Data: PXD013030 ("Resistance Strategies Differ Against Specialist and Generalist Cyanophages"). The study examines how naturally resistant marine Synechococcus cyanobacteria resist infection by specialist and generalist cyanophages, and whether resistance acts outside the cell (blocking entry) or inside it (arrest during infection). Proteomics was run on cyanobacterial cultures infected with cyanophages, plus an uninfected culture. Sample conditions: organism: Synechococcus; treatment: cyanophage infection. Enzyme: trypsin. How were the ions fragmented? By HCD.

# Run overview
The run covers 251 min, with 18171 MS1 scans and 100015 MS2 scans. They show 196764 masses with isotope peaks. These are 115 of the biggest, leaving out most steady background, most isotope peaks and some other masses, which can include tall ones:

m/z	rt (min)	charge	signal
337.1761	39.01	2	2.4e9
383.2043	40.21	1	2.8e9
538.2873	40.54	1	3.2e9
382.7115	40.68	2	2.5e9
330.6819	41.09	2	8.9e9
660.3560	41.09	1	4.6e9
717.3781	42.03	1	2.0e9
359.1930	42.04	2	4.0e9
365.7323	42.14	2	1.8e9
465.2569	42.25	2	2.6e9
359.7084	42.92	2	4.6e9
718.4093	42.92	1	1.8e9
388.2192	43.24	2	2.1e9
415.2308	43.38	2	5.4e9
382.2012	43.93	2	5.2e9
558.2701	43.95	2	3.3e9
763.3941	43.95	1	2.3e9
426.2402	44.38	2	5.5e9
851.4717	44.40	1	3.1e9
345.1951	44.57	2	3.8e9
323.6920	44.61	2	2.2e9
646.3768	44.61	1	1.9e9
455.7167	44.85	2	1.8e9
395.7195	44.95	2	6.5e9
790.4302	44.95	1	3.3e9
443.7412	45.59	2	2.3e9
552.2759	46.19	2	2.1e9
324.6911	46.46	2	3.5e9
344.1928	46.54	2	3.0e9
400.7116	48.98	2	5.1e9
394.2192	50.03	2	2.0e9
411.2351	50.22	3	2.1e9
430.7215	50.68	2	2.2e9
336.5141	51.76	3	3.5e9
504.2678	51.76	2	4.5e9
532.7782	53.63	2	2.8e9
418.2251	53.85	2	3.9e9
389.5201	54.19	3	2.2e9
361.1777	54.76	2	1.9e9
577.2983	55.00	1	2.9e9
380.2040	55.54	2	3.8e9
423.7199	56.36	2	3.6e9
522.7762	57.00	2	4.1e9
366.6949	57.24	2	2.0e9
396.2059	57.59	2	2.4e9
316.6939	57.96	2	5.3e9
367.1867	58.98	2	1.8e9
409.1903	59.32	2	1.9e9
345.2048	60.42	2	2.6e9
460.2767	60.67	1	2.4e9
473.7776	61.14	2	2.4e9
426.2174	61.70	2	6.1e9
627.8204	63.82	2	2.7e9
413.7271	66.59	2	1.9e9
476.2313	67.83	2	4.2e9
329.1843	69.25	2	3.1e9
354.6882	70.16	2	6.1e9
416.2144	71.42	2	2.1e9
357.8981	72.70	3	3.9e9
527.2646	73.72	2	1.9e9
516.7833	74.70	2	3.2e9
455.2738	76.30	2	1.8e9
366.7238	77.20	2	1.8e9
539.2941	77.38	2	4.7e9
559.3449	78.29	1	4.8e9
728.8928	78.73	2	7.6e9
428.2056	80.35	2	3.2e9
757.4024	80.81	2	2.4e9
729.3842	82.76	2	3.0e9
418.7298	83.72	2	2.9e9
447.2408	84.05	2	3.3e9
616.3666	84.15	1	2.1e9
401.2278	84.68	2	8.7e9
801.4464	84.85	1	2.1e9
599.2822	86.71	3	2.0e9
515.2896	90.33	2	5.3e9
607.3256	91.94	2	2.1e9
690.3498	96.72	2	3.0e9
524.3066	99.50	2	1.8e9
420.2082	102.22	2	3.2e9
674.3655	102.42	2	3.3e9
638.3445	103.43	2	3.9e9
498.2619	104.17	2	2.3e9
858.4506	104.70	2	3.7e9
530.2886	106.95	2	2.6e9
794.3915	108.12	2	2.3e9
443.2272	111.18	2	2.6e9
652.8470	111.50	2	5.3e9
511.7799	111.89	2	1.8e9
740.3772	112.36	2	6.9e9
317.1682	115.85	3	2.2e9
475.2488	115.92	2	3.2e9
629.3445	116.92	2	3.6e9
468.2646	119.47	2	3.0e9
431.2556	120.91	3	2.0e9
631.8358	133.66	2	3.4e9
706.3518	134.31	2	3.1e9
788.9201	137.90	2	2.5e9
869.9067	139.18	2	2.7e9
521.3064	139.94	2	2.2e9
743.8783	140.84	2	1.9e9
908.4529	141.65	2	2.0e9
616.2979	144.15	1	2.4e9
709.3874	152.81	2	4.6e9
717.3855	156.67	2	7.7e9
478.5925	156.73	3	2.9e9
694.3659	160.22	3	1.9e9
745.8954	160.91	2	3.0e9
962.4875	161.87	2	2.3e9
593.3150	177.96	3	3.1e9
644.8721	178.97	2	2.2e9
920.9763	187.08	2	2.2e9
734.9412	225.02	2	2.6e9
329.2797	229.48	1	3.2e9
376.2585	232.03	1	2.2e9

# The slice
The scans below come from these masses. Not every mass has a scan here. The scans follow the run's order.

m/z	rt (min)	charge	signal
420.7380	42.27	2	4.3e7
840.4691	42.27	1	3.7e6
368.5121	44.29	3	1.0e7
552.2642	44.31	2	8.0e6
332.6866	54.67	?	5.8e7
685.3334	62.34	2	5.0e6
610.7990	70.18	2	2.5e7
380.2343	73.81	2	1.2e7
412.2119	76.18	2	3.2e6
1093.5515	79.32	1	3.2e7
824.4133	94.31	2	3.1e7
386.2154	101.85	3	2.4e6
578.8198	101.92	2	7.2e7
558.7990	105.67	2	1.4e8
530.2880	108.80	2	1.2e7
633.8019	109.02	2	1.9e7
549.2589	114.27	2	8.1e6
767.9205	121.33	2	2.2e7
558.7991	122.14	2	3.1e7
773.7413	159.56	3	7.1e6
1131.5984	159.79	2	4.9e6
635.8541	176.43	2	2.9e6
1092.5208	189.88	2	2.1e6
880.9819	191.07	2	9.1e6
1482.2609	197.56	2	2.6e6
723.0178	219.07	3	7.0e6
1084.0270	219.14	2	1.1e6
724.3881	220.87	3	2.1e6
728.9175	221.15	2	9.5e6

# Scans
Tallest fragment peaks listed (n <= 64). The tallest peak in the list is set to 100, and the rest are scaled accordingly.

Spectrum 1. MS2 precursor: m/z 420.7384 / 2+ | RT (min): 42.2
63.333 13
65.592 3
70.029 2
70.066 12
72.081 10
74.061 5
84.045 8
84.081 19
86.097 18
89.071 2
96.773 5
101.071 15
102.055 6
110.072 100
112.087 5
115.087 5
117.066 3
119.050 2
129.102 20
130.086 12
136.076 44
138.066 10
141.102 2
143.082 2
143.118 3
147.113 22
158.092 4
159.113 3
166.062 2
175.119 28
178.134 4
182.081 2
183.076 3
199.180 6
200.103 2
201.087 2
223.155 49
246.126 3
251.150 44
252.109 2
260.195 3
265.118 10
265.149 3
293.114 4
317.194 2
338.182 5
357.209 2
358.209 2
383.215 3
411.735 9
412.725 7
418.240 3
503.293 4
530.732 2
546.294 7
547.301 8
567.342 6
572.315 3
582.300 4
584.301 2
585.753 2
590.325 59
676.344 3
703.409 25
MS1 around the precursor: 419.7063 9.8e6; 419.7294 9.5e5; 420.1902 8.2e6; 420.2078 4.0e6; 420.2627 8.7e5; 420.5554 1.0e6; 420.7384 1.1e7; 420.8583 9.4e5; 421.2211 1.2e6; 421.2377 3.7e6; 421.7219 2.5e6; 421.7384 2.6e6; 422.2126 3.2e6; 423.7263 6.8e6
Explained peaks: y_1 +R at 175.119 | y_4 +QTV at 503.293 | y_5 +S at 590.325 | y_6 +L at 703.409 | b_2 +HL at 251.150 | b_3 +S at 338.182 | y_1-17 at 158.092 | y_3-17 at 358.209 | y_5-18 at 572.315 | a_2 at 223.155 | prec-18(2+) at 411.735 | immonium V at 72.081 | immonium T at 74.061 | immonium Q-17 at 84.045 | immonium L/I at 86.097 | immonium Q at 101.071 | immonium H at 110.072 | immonium R-17 at 112.087
ID: HLSQTVR (fairly high, 90%)

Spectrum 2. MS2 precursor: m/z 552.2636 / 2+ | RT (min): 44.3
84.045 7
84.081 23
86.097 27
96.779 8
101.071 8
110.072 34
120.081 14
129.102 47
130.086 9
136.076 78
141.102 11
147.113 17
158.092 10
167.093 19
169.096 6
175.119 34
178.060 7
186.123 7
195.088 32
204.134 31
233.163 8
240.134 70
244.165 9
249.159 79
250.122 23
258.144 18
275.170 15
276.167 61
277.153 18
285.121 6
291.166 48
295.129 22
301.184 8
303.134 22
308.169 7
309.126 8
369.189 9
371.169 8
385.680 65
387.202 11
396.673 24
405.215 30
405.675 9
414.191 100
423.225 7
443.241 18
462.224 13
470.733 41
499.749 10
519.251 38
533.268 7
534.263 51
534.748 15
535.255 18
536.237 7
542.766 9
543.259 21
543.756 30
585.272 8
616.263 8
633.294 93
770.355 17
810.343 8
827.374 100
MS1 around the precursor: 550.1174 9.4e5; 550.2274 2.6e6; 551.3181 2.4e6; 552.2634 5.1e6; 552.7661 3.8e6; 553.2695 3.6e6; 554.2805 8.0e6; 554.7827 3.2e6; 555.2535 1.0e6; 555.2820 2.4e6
Explained peaks: y_1 +R at 175.119 | y_2 +T at 276.167 | y_5 +GGE at 519.251 | y_6 +N at 633.294 | y_7 +H at 770.355 | y_7(2+) at 385.680 | y_8 +G at 827.374 | y_8(2+) at 414.191 | y_9(2+) +L at 470.733 | b_2 +YL at 277.153 | b_5 +GHN at 585.272 | y_1-17 at 158.092 | y_3-18 at 387.202 | y_6-17 at 616.263 | a_2 at 249.159 | prec-18(2+) at 543.259 | prec-17(2+) at 543.756 | GH-28 internal at 167.093 | GH internal at 195.088 | LGH internal at 308.169 | immonium E-18 at 84.045 | immonium L/I at 86.097 | immonium H at 110.072 | immonium Y at 136.076
ID: YLGHNGGETR (high, 99%)

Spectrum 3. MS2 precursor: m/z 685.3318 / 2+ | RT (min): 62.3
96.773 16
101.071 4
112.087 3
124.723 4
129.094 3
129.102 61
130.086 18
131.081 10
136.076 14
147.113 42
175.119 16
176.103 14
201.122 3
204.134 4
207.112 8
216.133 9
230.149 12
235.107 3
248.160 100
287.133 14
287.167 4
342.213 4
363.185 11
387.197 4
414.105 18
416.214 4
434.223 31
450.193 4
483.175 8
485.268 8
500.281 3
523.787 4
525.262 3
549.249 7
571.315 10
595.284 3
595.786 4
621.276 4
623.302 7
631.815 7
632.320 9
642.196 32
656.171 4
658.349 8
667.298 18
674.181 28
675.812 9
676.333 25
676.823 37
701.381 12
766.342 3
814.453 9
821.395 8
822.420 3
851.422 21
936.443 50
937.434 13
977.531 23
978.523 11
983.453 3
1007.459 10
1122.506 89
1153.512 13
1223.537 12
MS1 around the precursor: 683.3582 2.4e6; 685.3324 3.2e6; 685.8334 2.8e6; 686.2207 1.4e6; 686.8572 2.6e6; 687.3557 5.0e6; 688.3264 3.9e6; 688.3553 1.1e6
Explained peaks: y_1 +K at 147.113 | y_2 +T at 248.160 | y_3 +D at 363.185 | y_4 +A at 434.223 | y_5 +D at 549.249 | y_9 at 983.453 | b_3 +RTE at 387.197 | b_4 +I at 500.281 | b_5 +A at 571.315 | b_6 +S at 658.349 | b_8 +YD at 936.443 | b_10 +AD at 1122.506 | b_11 +T at 1223.537 | y_1-18 at 129.102 | y_1-17 at 130.086 | y_2-18 at 230.149 | y_4-18 at 416.214 | prec-18(2+) at 676.333 | prec-17(2+) at 676.823 | immonium R-17 at 112.087 | immonium Y at 136.076
ID: RTEIASYDADTK (high, 99%)

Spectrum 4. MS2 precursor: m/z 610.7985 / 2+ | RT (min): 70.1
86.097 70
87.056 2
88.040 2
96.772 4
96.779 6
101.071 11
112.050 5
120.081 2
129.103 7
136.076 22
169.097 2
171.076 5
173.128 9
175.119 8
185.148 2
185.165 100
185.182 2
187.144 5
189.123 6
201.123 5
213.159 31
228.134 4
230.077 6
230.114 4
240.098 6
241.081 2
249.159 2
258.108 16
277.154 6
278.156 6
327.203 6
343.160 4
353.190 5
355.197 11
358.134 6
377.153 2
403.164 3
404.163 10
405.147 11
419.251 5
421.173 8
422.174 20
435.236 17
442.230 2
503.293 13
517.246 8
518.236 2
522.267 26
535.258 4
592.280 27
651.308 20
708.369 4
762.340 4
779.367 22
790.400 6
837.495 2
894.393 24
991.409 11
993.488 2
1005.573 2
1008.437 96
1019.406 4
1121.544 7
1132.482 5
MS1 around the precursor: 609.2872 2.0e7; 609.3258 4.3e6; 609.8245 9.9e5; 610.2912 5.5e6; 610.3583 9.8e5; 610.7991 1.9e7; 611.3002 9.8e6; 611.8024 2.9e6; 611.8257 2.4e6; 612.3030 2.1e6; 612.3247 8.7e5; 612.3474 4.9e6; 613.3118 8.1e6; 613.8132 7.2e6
Explained peaks: y_1 +R at 175.119 | y_3 +PY at 435.236 | y_4 +S at 522.267 | y_5 +E at 651.308 | y_6 +Q at 779.367 | y_7 +D at 894.393 | y_8 +N at 1008.437 | b_2 +VI at 213.159 | b_3 +N at 327.203 | b_4 +D at 442.230 | y_6-17 at 762.340 | y_8-17 at 991.409 | a_2 at 185.165 | IN internal at 228.134 | ND internal at 230.077 | QE-28 internal at 230.114 | QE-18 internal at 240.098 | QE internal at 258.108 | IND internal at 343.160 | NDQ internal at 358.134 | immonium L/I at 86.097 | immonium N at 87.056 | immonium D at 88.040 | immonium Q at 101.071 | immonium Y at 136.076
ID: VINDQESPYR (high, 99%)

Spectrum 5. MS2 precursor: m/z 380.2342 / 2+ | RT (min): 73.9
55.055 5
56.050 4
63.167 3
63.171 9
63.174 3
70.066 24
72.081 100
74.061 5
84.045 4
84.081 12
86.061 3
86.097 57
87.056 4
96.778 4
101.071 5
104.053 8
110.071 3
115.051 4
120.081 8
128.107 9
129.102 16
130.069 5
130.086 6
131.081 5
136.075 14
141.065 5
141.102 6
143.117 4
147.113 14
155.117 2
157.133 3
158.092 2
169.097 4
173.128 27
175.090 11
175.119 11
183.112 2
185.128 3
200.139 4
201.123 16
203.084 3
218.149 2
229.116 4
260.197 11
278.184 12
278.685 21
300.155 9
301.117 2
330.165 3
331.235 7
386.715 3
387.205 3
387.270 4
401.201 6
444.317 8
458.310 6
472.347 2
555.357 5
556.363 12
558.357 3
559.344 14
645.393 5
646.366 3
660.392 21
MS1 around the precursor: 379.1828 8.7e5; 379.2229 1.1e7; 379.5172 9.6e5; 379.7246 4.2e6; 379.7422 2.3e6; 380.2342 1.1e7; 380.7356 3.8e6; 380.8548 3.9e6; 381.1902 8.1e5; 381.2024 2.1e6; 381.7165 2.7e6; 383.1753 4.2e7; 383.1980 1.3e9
Explained peaks: y_1 +K at 147.113 | y_2 +L at 260.197 | y_3 +A at 331.235 | y_4 +I at 444.317 | y_5 +D at 559.344 | y_6 +T at 660.392 | b_2 +VT at 201.123 | y_1-18 at 129.102 | y_1-17 at 130.086 | b_2-18 at 183.112 | a_2 at 173.128 | IA-28 internal at 157.133 | IA internal at 185.128 | DI internal at 229.116 | DIA internal at 300.155 | TDI internal at 330.165 | TDIA internal at 401.201 | immonium V at 72.081 | immonium T at 74.061 | immonium K-17 at 84.081 | immonium L/I at 86.097
ID: VTDIALK (high, 99%)

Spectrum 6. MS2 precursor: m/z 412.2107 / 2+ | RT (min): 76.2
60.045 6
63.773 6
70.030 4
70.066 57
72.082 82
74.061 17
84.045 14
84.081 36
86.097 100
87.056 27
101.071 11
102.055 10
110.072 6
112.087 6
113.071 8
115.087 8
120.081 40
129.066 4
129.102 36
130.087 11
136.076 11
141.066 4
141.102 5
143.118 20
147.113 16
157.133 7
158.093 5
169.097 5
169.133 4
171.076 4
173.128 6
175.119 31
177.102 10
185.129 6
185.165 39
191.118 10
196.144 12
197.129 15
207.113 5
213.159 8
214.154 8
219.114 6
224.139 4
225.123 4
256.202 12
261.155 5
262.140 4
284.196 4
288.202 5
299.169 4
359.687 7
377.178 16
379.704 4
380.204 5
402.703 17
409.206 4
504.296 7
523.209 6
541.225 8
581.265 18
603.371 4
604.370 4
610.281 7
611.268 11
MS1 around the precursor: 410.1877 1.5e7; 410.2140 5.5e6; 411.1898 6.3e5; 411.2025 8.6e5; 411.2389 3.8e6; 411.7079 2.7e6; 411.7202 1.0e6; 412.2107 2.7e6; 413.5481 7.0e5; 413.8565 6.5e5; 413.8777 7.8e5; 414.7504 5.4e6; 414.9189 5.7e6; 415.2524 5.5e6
Explained peaks: nothing assigned
ID: no peptide assigned

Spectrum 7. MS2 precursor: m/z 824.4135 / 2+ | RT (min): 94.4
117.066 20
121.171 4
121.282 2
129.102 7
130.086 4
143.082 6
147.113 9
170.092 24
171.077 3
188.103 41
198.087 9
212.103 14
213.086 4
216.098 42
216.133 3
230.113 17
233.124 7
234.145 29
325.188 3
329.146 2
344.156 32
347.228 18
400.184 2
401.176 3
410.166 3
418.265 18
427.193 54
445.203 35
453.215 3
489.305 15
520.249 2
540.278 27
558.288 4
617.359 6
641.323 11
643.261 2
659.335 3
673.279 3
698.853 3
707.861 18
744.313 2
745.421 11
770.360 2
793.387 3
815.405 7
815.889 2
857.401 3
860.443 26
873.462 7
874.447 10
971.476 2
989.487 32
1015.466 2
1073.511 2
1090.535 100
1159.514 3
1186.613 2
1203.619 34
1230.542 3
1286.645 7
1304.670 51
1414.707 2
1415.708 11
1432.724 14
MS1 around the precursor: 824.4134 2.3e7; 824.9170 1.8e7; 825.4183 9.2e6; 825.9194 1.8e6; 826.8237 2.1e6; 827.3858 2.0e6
Explained peaks: y_1 +K at 147.113 | y_2 +S at 234.145 | y_3 +L at 347.228 | y_4 +A at 418.265 | y_5 +A at 489.305 | y_6 +Q at 617.359 | y_7 +Q at 745.421 | y_8 +D at 860.443 | y_9 +E at 989.487 | y_10 +T at 1090.535 | y_11 +L at 1203.619 | y_12 +T at 1304.670 | y_13 +Q at 1432.724 | b_2 +[+57.0215]-SA at 216.098 | b_3 +Q at 344.156 | b_4 +T at 445.203 | b_5 +L at 558.288 | b_6 +T at 659.335 | b_10 at 1159.514 | y_1-18 at 129.102 | y_1-17 at 130.086 | y_2-18 at 216.133 | y_9-18 at 971.476 | y_10-17 at 1073.511 | y_12-18 at 1286.645 | y_13-17 at 1415.708 | y_13-18(2+) at 707.861 | b_2-18 at 198.087 | b_4-18 at 427.193 | b_5-18 at 540.278 | b_6-18 at 641.323 | b_7-18 at 770.360 | a_1 at 117.066 | a_2 at 188.103 | prec-18(2+) at 815.405 | prec-17(2+) at 815.889 | AA internal at 143.082 | QT-18 internal at 212.103 | QT internal at 230.113
ID: [+57.0215]-SAQTLTEDQQAALSK (medium, 65%); else other (very low, 35%)

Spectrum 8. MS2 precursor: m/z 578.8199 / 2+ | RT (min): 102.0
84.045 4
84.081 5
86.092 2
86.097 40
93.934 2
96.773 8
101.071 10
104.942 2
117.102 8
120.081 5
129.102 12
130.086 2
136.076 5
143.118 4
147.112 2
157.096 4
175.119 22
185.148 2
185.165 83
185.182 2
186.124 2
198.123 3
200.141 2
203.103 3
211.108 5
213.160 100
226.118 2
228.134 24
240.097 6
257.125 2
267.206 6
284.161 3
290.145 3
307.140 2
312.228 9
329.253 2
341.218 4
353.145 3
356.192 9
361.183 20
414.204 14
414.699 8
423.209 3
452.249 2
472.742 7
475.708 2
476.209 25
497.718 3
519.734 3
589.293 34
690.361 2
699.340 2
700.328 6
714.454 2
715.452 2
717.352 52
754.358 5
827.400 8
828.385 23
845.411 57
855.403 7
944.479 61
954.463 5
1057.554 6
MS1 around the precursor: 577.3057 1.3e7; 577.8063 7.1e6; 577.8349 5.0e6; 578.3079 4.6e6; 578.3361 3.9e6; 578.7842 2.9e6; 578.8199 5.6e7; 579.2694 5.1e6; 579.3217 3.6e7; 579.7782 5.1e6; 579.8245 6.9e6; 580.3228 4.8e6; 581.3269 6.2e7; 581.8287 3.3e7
Explained peaks: y_1 +R at 175.119 | y_2 +D at 290.145 | y_3 +A at 361.183 | y_4 +D at 476.209 | y_5 +L at 589.293 | y_6 +Q at 717.352 | y_7 +Q at 845.411 | y_7(2+) at 423.209 | y_8 +V at 944.479 | y_8(2+) at 472.742 | y_9 +L at 1057.554 | b_2 +VL at 213.160 | b_3 +V at 312.228 | y_6-18 at 699.340 | y_6-17 at 700.328 | y_7-18 at 827.400 | y_7-17 at 828.385 | y_7-18(2+) at 414.204 | y_7-17(2+) at 414.699 | a_2 at 185.165 | VQ-28 internal at 200.141 | VQ internal at 228.134 | QQ internal at 257.125 | LVQ internal at 341.218 | VQQ internal at 356.192 | immonium Q-17 at 84.045 | immonium L/I at 86.097 | immonium Q at 101.071
ID: VLVQQLDADR (high, 99%)

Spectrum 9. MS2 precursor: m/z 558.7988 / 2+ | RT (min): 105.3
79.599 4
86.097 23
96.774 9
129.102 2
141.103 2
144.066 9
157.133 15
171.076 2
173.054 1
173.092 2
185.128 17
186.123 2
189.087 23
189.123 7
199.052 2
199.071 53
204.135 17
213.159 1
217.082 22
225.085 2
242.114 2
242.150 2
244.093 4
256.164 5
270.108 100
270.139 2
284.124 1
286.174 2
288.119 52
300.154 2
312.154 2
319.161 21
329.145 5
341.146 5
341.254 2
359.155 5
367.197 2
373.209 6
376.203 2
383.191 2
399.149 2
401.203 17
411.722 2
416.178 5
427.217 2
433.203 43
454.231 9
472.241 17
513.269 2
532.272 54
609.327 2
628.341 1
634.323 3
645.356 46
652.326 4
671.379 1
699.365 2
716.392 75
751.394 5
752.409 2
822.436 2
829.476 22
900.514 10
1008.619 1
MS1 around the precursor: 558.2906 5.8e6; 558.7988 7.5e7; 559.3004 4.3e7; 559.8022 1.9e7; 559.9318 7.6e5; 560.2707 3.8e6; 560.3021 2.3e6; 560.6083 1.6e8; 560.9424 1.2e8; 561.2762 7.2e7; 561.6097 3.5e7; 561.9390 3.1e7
Explained peaks: y_1 +K[+57.0215] at 204.135 | y_2 +D at 319.161 | y_3 +N at 433.203 | y_4 +V at 532.272 | y_5 +I at 645.356 | y_6 +A at 716.392 | y_7 +L at 829.476 | y_8 +A at 900.514 | b_2 +DT at 217.082 | b_3 +A at 288.119 | b_4 +L at 401.203 | b_5 +A at 472.241 | y_1-18 at 186.123 | y_3-17 at 416.178 | y_6-17 at 699.365 | b_2-18 at 199.071 | b_3-18 at 270.108 | b_4-18 at 383.191 | b_5-18 at 454.231 | a_2 at 189.087 | a_4 at 373.209 | AL-28 internal at 157.133 | TA internal at 173.092 | AL internal at 185.128 | IV internal at 213.159 | ALA internal at 256.164 | TAL internal at 286.174 | VND internal at 329.145 | immonium L/I at 86.097
ID: DTALAIVNDK[+57.0215] (medium, 70%); else other (very low, 30%)

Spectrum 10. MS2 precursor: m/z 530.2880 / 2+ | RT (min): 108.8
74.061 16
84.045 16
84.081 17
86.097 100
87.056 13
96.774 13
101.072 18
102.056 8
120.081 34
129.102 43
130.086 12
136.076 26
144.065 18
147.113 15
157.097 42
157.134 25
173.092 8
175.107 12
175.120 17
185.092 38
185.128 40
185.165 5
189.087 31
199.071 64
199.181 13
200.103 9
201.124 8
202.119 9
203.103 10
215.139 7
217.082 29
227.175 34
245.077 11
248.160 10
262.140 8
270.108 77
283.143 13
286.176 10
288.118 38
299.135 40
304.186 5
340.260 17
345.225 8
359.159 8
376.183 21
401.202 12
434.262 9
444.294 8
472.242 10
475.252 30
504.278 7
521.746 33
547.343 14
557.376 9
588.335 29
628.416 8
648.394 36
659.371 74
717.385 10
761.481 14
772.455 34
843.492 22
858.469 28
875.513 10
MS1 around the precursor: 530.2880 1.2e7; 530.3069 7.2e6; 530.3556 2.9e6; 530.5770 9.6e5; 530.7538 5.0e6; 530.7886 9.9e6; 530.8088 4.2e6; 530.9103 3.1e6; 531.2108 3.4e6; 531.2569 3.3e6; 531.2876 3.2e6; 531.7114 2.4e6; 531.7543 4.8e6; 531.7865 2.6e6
Explained peaks: y_1 +K at 147.113 | y_2 +D at 262.140 | y_3 +N at 376.183 | y_4 +V at 475.252 | y_5 +I at 588.335 | y_6 +A at 659.371 | y_7 +L at 772.455 | y_8 +A at 843.492 | b_2 +DT at 217.082 | b_3 +A at 288.118 | b_4 +L at 401.202 | b_5 +A at 472.242 | y_1-18 at 129.102 | y_1-17 at 130.086 | y_3-17 at 359.159 | b_2-18 at 199.071 | b_3-18 at 270.108 | a_2 at 189.087 | AL-28 internal at 157.134 | TA internal at 173.092 | AL internal at 185.128 | TAL internal at 286.176 | immonium T at 74.061 | immonium K-17 at 84.081 | immonium L/I at 86.097 | immonium N at 87.056
ID: DTALAIVNDK (high, 99%)

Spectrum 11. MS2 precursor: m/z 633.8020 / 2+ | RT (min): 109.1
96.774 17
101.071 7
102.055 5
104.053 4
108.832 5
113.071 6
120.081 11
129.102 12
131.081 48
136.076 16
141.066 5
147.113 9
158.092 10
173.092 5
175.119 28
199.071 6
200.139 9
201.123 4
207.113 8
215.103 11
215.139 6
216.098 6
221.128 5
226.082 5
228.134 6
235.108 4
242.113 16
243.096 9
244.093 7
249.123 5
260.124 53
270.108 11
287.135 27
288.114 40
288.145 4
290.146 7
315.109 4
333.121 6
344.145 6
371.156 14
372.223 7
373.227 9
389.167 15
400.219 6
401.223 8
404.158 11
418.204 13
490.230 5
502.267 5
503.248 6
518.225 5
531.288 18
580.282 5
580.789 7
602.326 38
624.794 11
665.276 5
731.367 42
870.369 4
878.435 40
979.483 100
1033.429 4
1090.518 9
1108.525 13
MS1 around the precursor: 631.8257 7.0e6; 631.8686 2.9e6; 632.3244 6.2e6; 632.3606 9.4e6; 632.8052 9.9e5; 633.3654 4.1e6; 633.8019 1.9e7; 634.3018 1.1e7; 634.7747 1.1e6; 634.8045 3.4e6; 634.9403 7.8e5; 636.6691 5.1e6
Explained peaks: y_1 +R at 175.119 | y_2 +D at 290.146 | y_3 +Q at 418.204 | y_4 +L at 531.288 | y_5 +A at 602.326 | y_6 +E at 731.367 | y_7 +F at 878.435 | y_8 +T at 979.483 | y_9 +E at 1108.525 | b_3 +[+57.0215]-TET at 389.167 | b_5 +FE at 665.276 | y_1-17 at 158.092 | y_9-18 at 1090.518 | b_2-18 at 270.108 | b_3-18 at 371.156 | b_4-18 at 518.225 | a_1 at 131.081 | a_2 at 260.124 | prec-18(2+) at 624.794 | QD-28 internal at 216.098 | TF-28 internal at 221.128 | QD internal at 244.093 | TF internal at 249.123 | immonium Q at 101.071 | immonium E at 102.055 | immonium F at 120.081
ID: [+57.0215]-TETFEALQDR (fairly high, 85%); else other (very low, 15%)

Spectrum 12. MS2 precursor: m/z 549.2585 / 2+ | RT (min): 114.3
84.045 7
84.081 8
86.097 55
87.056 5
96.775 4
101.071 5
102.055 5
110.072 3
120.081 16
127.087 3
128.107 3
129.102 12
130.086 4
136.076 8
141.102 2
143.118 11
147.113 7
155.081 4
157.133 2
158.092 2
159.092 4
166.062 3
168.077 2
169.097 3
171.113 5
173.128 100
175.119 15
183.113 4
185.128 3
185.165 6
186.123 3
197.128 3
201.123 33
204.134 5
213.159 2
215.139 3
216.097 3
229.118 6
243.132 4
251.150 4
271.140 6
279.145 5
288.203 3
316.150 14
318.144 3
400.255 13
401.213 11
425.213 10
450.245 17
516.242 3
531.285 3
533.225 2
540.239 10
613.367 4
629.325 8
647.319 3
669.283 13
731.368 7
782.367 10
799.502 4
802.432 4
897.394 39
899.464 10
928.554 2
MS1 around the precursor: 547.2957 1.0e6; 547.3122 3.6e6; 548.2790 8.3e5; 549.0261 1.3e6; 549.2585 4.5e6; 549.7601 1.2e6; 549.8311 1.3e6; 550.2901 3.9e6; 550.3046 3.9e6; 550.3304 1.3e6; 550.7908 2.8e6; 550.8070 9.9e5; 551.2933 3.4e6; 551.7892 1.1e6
Explained peaks: y_1 +R at 175.119 | y_3 +YS at 425.213 | y_4 +D at 540.239 | y_5 +E at 669.283 | y_6 +L at 782.367 | y_7 +D at 897.394 | b_2 +SI at 201.123 | b_3 +D at 316.150 | y_1-17 at 158.092 | b_2-18 at 183.113 | a_2 at 173.128 | LE-28 internal at 215.139 | ID internal at 229.118 | LE internal at 243.132 | immonium E-18 at 84.045 | immonium L/I at 86.097 | immonium E at 102.055 | immonium Y at 136.076
ID: SIDLEDYSR (high, 99%)

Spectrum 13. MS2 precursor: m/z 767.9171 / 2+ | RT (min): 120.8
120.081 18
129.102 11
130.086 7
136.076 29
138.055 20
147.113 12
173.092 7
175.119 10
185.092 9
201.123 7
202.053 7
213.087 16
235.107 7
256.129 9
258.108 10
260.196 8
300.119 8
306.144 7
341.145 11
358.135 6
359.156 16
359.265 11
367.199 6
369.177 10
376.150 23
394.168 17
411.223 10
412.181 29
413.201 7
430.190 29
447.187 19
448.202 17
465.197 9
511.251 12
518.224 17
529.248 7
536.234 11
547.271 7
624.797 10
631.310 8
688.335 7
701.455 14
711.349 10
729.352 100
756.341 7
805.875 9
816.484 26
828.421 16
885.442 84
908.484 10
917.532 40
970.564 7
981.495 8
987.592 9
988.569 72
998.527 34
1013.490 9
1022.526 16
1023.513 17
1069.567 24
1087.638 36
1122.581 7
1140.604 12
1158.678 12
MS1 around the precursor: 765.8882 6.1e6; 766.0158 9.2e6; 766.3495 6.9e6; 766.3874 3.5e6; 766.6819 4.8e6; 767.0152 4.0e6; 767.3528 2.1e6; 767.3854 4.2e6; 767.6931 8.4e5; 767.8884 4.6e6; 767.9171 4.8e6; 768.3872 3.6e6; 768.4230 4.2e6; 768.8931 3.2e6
Explained peaks: y_1 +K at 147.113 | y_2 +L at 260.196 | y_3 +V at 359.265 | y_7 at 701.455 | y_8 +N[+0.9840] at 816.484 | y_9 +T at 917.532 | y_10 +A at 988.569 | y_11 +V at 1087.638 | y_12 +A at 1158.678 | b_5 at 448.202 | b_6 +V at 547.271 | y_1-18 at 129.102 | y_1-17 at 130.086 | y_10-18 at 970.564 | b_3-18 at 258.108 | b_4-18 at 359.156 | b_5-18 at 430.190
ID: SSTTAVATN[+0.9840]GATIVLK (high, 99%)

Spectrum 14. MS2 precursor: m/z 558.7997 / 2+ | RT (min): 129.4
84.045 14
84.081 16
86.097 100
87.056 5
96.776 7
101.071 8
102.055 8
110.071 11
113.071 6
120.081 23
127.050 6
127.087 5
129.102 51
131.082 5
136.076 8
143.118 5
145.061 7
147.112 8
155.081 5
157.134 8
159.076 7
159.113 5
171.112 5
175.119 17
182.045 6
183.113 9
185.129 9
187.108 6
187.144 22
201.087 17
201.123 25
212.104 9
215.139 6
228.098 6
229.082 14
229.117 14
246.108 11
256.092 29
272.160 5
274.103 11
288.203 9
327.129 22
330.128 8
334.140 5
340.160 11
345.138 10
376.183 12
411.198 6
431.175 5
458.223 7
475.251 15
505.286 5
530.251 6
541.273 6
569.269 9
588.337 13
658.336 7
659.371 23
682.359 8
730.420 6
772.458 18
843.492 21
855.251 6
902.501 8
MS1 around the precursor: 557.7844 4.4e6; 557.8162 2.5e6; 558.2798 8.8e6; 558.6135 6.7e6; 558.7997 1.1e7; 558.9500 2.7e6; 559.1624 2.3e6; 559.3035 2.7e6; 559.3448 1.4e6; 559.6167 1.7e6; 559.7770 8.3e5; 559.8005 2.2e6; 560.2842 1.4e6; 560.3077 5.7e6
Compared with scan 10, the neutral mass is about 57.02 Da heavier. Shared peaks include that scan's y_1, y_3, y_4, y_5, y_6, y_7 and y_8. Moved by the same mass: scan 10's b_2 to 274.103, b_3 to 345.138, b_4 to 458.223.
Explained peaks: y_1 +K at 147.112 | y_3 +ND at 376.183 | y_4 +V at 475.251 | y_5 +I at 588.337 | y_6 +A at 659.371 | y_7 +L at 772.458 | y_8 +A at 843.492 | b_2 +[+57.0215]-DT at 274.103 | b_3 +A at 345.138 | b_4 +L at 458.223 | y_1-18 at 129.102 | b_2-18 at 256.092 | b_3-18 at 327.129 | a_1 at 145.061 | a_2 at 246.108 | immonium K-17 at 84.081 | immonium L/I at 86.097 | immonium N at 87.056
ID: [+57.0215]-DTALAIVNDK (medium, 65%); else D[+57.0215]TALAIVNDK (very low, 10%); else other (very low, 25%)

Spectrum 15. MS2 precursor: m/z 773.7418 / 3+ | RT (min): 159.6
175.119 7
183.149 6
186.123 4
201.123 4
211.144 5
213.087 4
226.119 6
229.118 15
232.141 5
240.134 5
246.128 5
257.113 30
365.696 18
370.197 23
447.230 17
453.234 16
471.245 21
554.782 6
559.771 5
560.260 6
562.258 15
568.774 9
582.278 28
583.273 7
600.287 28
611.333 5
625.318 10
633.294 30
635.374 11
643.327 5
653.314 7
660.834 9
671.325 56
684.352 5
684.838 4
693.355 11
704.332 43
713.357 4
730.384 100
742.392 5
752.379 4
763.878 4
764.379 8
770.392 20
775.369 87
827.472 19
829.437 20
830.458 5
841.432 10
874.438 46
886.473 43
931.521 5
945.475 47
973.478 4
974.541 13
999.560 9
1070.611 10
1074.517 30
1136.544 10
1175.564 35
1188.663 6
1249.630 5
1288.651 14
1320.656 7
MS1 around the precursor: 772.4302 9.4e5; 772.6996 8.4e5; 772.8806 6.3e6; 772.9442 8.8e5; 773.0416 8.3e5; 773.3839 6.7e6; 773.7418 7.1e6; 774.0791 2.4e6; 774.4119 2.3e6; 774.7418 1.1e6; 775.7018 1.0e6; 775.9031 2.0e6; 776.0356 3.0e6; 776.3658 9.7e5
Explained peaks: y_1 +R at 175.119 | y_7 at 730.384 | y_7(2+) at 365.696 | y_9 +GV at 886.473 | y_10 +L at 999.560 | b_8 at 973.478 | b_9 +Y at 1136.544 | b_9(2+) at 568.774 | b_10 +I at 1249.630 | b_10(2+) at 625.318 | b_11 +A at 1320.656 | b_11(2+) at 660.834 | y_7-17 at 713.357 | b_9-18(2+) at 559.771 | b_9-17(2+) at 560.260 | a_2 at 246.128
ID: C[+57.0215]LNGLK[+57.0215]ETYIALGVPTQSAAR (very low, 20%); else C[+57.0215]LNGLKE[+57.0215]TYIALGVPTQSAAR (very low, 10%); else [+57.0215]-C[+57.0215]LNGLKETYIALGVPTQSAAR (very low, 5%); else other (medium, 65%)

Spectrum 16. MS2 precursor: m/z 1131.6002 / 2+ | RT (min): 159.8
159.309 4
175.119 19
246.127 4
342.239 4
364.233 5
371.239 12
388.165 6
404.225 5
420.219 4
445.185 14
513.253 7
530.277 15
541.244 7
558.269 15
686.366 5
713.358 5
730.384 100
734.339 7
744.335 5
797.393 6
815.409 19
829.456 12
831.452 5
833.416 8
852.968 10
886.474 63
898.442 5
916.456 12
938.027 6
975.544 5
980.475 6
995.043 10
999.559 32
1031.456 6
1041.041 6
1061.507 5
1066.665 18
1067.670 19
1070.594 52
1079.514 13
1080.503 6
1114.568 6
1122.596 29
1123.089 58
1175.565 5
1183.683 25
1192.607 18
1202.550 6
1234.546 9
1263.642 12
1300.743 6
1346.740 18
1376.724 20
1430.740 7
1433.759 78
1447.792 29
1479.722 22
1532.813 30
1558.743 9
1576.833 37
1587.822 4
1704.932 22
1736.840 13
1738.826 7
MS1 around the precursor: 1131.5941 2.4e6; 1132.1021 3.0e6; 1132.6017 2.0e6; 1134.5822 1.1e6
Explained peaks: y_1 +R at 175.119 | y_4 +SAA at 404.225 | y_7 +PTQ at 730.384 | y_8 +V at 829.456 | y_9 +G at 886.474 | y_10 +L at 999.559 | y_11 +A at 1070.594 | y_12 +I at 1183.683 | y_13 +Y at 1346.740 | y_14 +T at 1447.792 | y_15 +E at 1576.833 | y_16 +K at 1704.932 | y_16(2+) at 852.968 | y_18(2+) +GL at 938.027 | y_19(2+) +N at 995.043 | b_3 +C[+57.0215]LN at 388.165 | b_4 +G at 445.185 | b_5 +L at 558.269 | b_6 +K at 686.366 | b_7 +E at 815.409 | b_8 +T at 916.456 | b_9 +Y at 1079.514 | b_10 +I at 1192.607 | b_11 +A at 1263.642 | b_12 +L at 1376.724 | b_13 +G at 1433.759 | b_14 +V at 1532.813 | y_7-17 at 713.358 | b_5-17 at 541.244 | b_7-18 at 797.393 | b_8-18 at 898.442 | b_9-18 at 1061.507 | a_2 at 246.127 | a_5 at 530.277 | prec-18(2+) at 1122.596 | prec-17(2+) at 1123.089
ID: C[+57.0215]LNGLKETYIALGVPTQSAAR (high, 99%)

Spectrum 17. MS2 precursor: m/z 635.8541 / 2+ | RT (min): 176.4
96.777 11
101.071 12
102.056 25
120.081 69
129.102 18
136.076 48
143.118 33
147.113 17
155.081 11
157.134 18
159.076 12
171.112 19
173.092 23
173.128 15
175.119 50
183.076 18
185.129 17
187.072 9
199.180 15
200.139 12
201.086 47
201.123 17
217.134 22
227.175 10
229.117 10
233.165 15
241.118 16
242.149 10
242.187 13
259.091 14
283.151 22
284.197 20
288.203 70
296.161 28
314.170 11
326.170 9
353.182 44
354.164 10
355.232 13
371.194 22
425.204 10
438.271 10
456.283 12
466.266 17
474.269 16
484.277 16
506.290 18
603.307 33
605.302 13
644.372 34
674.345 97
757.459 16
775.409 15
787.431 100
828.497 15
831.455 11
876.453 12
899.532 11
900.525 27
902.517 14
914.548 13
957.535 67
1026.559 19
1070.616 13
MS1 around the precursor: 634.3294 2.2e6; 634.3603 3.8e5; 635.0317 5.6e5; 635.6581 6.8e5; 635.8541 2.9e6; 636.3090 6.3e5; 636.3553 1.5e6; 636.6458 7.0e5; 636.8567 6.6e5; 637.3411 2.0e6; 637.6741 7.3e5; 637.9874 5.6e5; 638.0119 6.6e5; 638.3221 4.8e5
Explained peaks: y_1 +R at 175.119 | y_2 +L at 288.203 | y_4 +AD at 474.269 | y_5 +E at 603.307 | y_6 +A at 674.345 | y_7 +L at 787.431 | y_8 +L at 900.525 | y_9 +G at 957.535 | y_10 +L at 1070.616 | b_2 +EA at 201.086 | b_3 +L at 314.170 | b_4 +G at 371.194 | b_5 +L at 484.277 | b_2-18 at 183.076 | b_3-18 at 296.161 | b_4-18 at 353.182 | b_5-18 at 466.266 | a_1 at 102.056 | a_2 at 173.092 | a_5 at 456.283 | LG-28 internal at 143.118 | AL-28 internal at 157.134 | AD-28 internal at 159.076 | LG internal at 171.112 | AL internal at 185.129 | AD internal at 187.072 | LL-28 internal at 199.180 | DL-28 internal at 201.123 | LL internal at 227.175 | DL internal at 229.117 | ALG internal at 242.149 | LGL internal at 284.197 | ALGL internal at 355.232
ID: EALGLLAEADLR (high, 99%)

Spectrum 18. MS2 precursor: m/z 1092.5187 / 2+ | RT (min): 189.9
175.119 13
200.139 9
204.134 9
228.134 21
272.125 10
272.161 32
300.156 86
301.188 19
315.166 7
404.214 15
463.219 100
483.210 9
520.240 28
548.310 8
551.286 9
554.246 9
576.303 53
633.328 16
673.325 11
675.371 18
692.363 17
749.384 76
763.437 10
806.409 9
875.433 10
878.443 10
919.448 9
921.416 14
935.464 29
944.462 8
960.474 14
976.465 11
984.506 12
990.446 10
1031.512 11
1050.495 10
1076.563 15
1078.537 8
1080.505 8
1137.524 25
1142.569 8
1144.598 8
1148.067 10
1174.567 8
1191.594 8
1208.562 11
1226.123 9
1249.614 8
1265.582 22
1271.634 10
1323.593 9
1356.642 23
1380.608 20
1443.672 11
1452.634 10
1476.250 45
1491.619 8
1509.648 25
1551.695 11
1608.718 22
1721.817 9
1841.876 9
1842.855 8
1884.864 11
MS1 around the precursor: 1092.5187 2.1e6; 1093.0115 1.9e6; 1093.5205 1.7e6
Explained peaks: nothing assigned
ID: unidentified

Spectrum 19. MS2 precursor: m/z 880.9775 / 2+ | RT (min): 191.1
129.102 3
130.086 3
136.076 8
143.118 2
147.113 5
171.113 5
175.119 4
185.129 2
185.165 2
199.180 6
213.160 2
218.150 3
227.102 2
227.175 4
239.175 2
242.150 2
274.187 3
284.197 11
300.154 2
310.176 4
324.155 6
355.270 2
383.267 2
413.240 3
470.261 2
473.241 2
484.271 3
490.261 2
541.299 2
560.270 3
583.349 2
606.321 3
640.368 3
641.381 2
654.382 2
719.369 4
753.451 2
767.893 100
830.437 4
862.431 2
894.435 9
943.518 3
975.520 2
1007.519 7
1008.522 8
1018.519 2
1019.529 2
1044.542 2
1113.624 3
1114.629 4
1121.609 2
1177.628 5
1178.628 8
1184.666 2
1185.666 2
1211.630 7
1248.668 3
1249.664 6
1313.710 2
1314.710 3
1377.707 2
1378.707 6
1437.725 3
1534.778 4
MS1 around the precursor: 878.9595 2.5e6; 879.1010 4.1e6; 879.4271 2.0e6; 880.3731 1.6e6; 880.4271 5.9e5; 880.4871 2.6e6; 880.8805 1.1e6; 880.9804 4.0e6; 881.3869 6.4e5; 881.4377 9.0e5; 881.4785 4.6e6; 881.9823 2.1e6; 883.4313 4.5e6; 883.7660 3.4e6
Explained peaks: y_1 +K at 147.113 | y_2 +Y at 310.176 | y_3 +Y at 473.241 | y_4 +S at 560.270 | y_10 at 1211.630 | y_10(2+) at 606.321 | y_12 +PE at 1437.725 | y_12(2+) at 719.369 | y_13 +P at 1534.778 | y_13(2+) at 767.893 | b_2 +II at 227.175 | b_9 at 975.520 | y_1-18 at 129.102 | y_1-17 at 130.086 | b_11-17 at 1184.666 | a_2 at 199.180 | PE internal at 227.102 | QL internal at 242.150 | PPE internal at 324.155 | immonium Y at 136.076 | b_11-17 isotope at 1185.666
ID: IIPPEPAEQLISYYK (high, 99%)

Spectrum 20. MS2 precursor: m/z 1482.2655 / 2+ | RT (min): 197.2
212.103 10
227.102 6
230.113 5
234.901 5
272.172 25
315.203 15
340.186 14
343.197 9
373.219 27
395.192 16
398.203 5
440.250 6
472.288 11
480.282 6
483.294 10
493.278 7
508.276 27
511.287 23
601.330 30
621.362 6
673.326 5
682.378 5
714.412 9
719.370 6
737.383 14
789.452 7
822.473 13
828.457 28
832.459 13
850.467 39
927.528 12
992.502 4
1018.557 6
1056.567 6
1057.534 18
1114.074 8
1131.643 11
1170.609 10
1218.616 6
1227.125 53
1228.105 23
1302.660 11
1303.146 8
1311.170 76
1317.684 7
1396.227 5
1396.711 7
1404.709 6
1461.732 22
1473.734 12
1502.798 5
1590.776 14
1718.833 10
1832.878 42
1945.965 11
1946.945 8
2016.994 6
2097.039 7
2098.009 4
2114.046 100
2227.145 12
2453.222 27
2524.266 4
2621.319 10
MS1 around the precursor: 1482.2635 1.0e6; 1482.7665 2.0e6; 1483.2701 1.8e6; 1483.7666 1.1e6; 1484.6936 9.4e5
Explained peaks: y_2 +PR at 272.172 | y_3 +T at 373.219 | y_4 +V at 472.288 | y_5 +E at 601.330 | y_6 +I at 714.412 | y_7 +N at 828.457 | y_8 +V at 927.528 | y_9 +E at 1056.567 | y_10 +N at 1170.609 | y_11 +F at 1317.684 | y_12 +S at 1404.709 | y_13 +G at 1461.732 | y_14 +E at 1590.776 | y_15 +Q at 1718.833 | y_16 +N at 1832.878 | y_17 +I at 1945.965 | y_18 +A at 2016.994 | y_19 +P at 2114.046 | y_19(2+) at 1057.534 | y_20 +L at 2227.145 | y_20(2+) at 1114.074 | y_22 +PE at 2453.222 | y_22(2+) at 1227.125 | y_23 +A at 2524.266 | y_24 +P at 2621.319 | y_24(2+) at 1311.170 | y_26(2+) +GL at 1396.227 | b_3 +ATG at 230.113 | b_4 +L at 343.197 | b_5 +P at 440.250 | b_6 +A at 511.287 | b_8 +PE at 737.383 | b_9 +L at 850.467 | b_11 +PA at 1018.557 | b_12 +I at 1131.643 | y_19-17 at 2097.039 | y_22-17(2+) at 1218.616 | y_24-17(2+) at 1302.660 | b_3-18 at 212.103 | b_6-18 at 493.278 | b_8-18 at 719.370 | b_9-18 at 832.459 | a_4 at 315.203 | a_6 at 483.294 | a_9 at 822.473 | prec-17(2+) at 1473.734 | PE internal at 227.102 | PEL internal at 340.186 | PAPE internal at 395.192 | PAPEL internal at 508.276 | PELPAI internal at 621.362
ID: ATGLPAPELPAINQEGSFNEVNIEVTPR (high, 99%)

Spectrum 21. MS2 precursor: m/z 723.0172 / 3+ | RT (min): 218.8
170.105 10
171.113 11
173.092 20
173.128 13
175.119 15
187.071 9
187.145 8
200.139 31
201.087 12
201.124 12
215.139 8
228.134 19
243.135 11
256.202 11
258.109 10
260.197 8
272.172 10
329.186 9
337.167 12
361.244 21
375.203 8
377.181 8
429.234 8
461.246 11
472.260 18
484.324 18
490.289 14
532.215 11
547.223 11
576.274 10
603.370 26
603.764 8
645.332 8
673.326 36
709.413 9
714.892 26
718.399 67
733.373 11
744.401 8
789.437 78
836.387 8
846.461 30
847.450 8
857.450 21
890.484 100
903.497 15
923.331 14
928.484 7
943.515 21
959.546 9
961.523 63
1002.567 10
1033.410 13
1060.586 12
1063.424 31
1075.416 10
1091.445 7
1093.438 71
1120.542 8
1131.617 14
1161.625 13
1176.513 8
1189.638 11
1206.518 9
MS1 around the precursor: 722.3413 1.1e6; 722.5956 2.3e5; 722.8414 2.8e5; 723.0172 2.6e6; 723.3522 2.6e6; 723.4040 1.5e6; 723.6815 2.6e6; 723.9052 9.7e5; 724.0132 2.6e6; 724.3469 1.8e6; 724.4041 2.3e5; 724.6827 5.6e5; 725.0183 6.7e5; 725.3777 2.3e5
Explained peaks: y_2 +LK at 260.197 | y_3 +T at 361.244 | y_4 +E at 490.289 | y_5 +L at 603.370 | y_6 +D at 718.399 | y_7 +A at 789.437 | y_8 +T at 890.484 | y_9 +A at 961.523 | y_11 +GL at 1131.617 | b_2 +SL at 201.124 | b_3 +Q at 329.186 | b_8 at 923.331 | b_10 +LG at 1093.438 | b_11 +L at 1206.518 | y_9-18 at 943.515 | y_9-18(2+) at 472.260 | b_10-18 at 1075.416 | a_2 at 173.128 | LG internal at 171.113 | AT internal at 173.092 | AD internal at 187.071 | TL-28 internal at 187.145 | TL internal at 215.139 | EL internal at 243.135
ID: SLQLSPDELGLATADLETLK, carrying an iron(III) ion in place of three protons (+52.911 Da) at an undetermined site (fairly high, 90%)

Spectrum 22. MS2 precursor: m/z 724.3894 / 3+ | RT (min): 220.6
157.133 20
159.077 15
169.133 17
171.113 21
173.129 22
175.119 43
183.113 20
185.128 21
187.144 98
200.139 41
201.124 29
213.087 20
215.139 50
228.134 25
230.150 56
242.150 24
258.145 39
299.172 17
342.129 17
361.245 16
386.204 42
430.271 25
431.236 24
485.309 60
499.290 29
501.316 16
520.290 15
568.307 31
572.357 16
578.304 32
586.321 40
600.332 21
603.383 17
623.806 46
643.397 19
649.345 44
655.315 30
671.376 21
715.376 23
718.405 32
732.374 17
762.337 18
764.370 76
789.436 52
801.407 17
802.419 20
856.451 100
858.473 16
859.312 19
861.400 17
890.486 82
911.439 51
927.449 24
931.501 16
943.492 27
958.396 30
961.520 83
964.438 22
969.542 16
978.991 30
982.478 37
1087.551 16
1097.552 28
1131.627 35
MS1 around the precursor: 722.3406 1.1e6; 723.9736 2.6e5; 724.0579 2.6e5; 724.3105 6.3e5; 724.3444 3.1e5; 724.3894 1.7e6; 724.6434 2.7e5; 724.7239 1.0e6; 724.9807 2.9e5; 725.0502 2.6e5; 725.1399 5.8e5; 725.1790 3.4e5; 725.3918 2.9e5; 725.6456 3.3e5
Against scan 21, this peptide measures about 4.12 Da heavier. Shared peaks include that scan's y_3, y_6, y_7, y_8, y_9 and y_11. Moved by the same mass: scan 21's b_8 to 927.449, b_10 to 1097.552.
Explained peaks: y_3 +TLK at 361.245 | y_6 +DLE at 718.405 | y_7 +A at 789.436 | y_8 +T at 890.486 | y_9 +A at 961.520 | y_11 +GL at 1131.627 | b_2 +[+57.0215]-SL at 258.145 | b_3 +Q at 386.204 | b_4 +L at 499.290 | b_5 +S at 586.321 | b_8 +PDE at 927.449 | b_10 +LG at 1097.552 | b_5-18 at 568.307 | a_2 at 230.150 | GLA internal at 242.150 | PDE internal at 342.129
ID: [+57.0215]-SLQLSPDELGLATADLETLK (medium, 70%); else other (very low, 30%)

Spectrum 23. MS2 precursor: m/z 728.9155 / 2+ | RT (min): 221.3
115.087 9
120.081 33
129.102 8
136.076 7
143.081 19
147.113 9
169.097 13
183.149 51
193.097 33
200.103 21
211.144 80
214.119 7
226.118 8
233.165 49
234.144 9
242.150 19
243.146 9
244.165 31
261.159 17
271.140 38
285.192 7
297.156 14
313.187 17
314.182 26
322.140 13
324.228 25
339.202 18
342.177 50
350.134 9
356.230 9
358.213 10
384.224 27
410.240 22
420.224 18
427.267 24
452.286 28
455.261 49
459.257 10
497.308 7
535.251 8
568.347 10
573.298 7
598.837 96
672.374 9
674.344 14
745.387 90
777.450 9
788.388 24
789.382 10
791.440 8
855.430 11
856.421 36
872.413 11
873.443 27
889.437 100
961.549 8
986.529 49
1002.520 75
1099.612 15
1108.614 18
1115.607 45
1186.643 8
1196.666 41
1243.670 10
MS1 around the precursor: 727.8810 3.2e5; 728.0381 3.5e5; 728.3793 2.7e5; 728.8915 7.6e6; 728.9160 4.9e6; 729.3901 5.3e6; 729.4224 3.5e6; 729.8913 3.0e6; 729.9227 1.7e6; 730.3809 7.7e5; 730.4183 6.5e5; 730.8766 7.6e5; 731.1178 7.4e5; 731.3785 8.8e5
Explained peaks: y_1 +K at 147.113 | y_2 +S at 234.144 | y_3 +W at 420.224 | y_4 +D at 535.251 | y_6 +PL at 745.387 | y_7 +Q at 873.443 | y_8 +I at 986.529 | y_9 +L at 1099.612 | y_10 +P at 1196.666 | y_10(2+) at 598.837 | y_11(2+) +F at 672.374 | b_2 +LF at 261.159 | b_3 +P at 358.213 | y_1-18 at 129.102 | y_7-18 at 855.430 | y_7-17 at 856.421 | b_2-18 at 243.146 | a_2 at 233.165 | PLI internal at 324.228 | IQP internal at 339.202 | PLIQ internal at 452.286 | immonium F at 120.081
ID: LFPLIQPLDWSK (high, 99%)
Probably mixed in: AAAGALITNTNSQPK, 2+, precursor 728.89. Ions: b_2 at 143.081 | b_3 at 214.119 | y_2 at 244.165 | b_4 at 271.140 | b_5 at 342.177 | b_6 at 455.261 | y_4 at 459.257 | b_7 at 568.347 | y_5 at 573.298 | y_6 at 674.344 | y_7 at 788.388 | y_8 at 889.437 | y_9 at 1002.520 | y_10 at 1115.607 | y_11 at 1186.643 | y_12 at 1243.670

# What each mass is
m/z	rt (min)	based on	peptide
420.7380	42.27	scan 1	HLSQTVR
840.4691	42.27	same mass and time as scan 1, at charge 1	HLSQTVR
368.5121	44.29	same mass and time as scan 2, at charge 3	YLGHNGGETR
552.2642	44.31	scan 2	YLGHNGGETR
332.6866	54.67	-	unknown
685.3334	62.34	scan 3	RTEIASYDADTK
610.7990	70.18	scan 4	VINDQESPYR
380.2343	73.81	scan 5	VTDIALK
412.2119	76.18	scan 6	unknown
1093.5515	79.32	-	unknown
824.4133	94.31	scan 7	[+57.0215]-SAQTLTEDQQAALSK (uncertain)
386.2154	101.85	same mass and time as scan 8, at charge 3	VLVQQLDADR
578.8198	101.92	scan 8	VLVQQLDADR
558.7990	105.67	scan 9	DTALAIVNDK[+57.0215] (uncertain)
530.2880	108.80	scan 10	DTALAIVNDK
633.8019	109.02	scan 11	[+57.0215]-TETFEALQDR
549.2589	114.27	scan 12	SIDLEDYSR
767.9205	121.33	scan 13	SSTTAVATN[+0.9840]GATIVLK
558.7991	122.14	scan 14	[+57.0215]-DTALAIVNDK (uncertain)
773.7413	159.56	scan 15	C[+57.0215]LNGLK[+57.0215]ETYIALGVPTQSAAR (only a guess)
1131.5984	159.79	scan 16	C[+57.0215]LNGLKETYIALGVPTQSAAR
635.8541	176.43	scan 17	EALGLLAEADLR
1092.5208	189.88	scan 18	unknown
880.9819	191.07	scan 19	IIPPEPAEQLISYYK
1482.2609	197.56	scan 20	ATGLPAPELPAINQEGSFNEVNIEVTPR
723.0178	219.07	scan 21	SLQLSPDELGLATADLETLK and an iron(III) ion in place of three protons (+52.911 Da), position not fixed by the fragments
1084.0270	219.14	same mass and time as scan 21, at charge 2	SLQLSPDELGLATADLETLK + an iron(III) ion in place of three protons (+52.911 Da) (site open)
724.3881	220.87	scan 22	[+57.0215]-SLQLSPDELGLATADLETLK (uncertain)
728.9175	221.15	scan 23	LFPLIQPLDWSK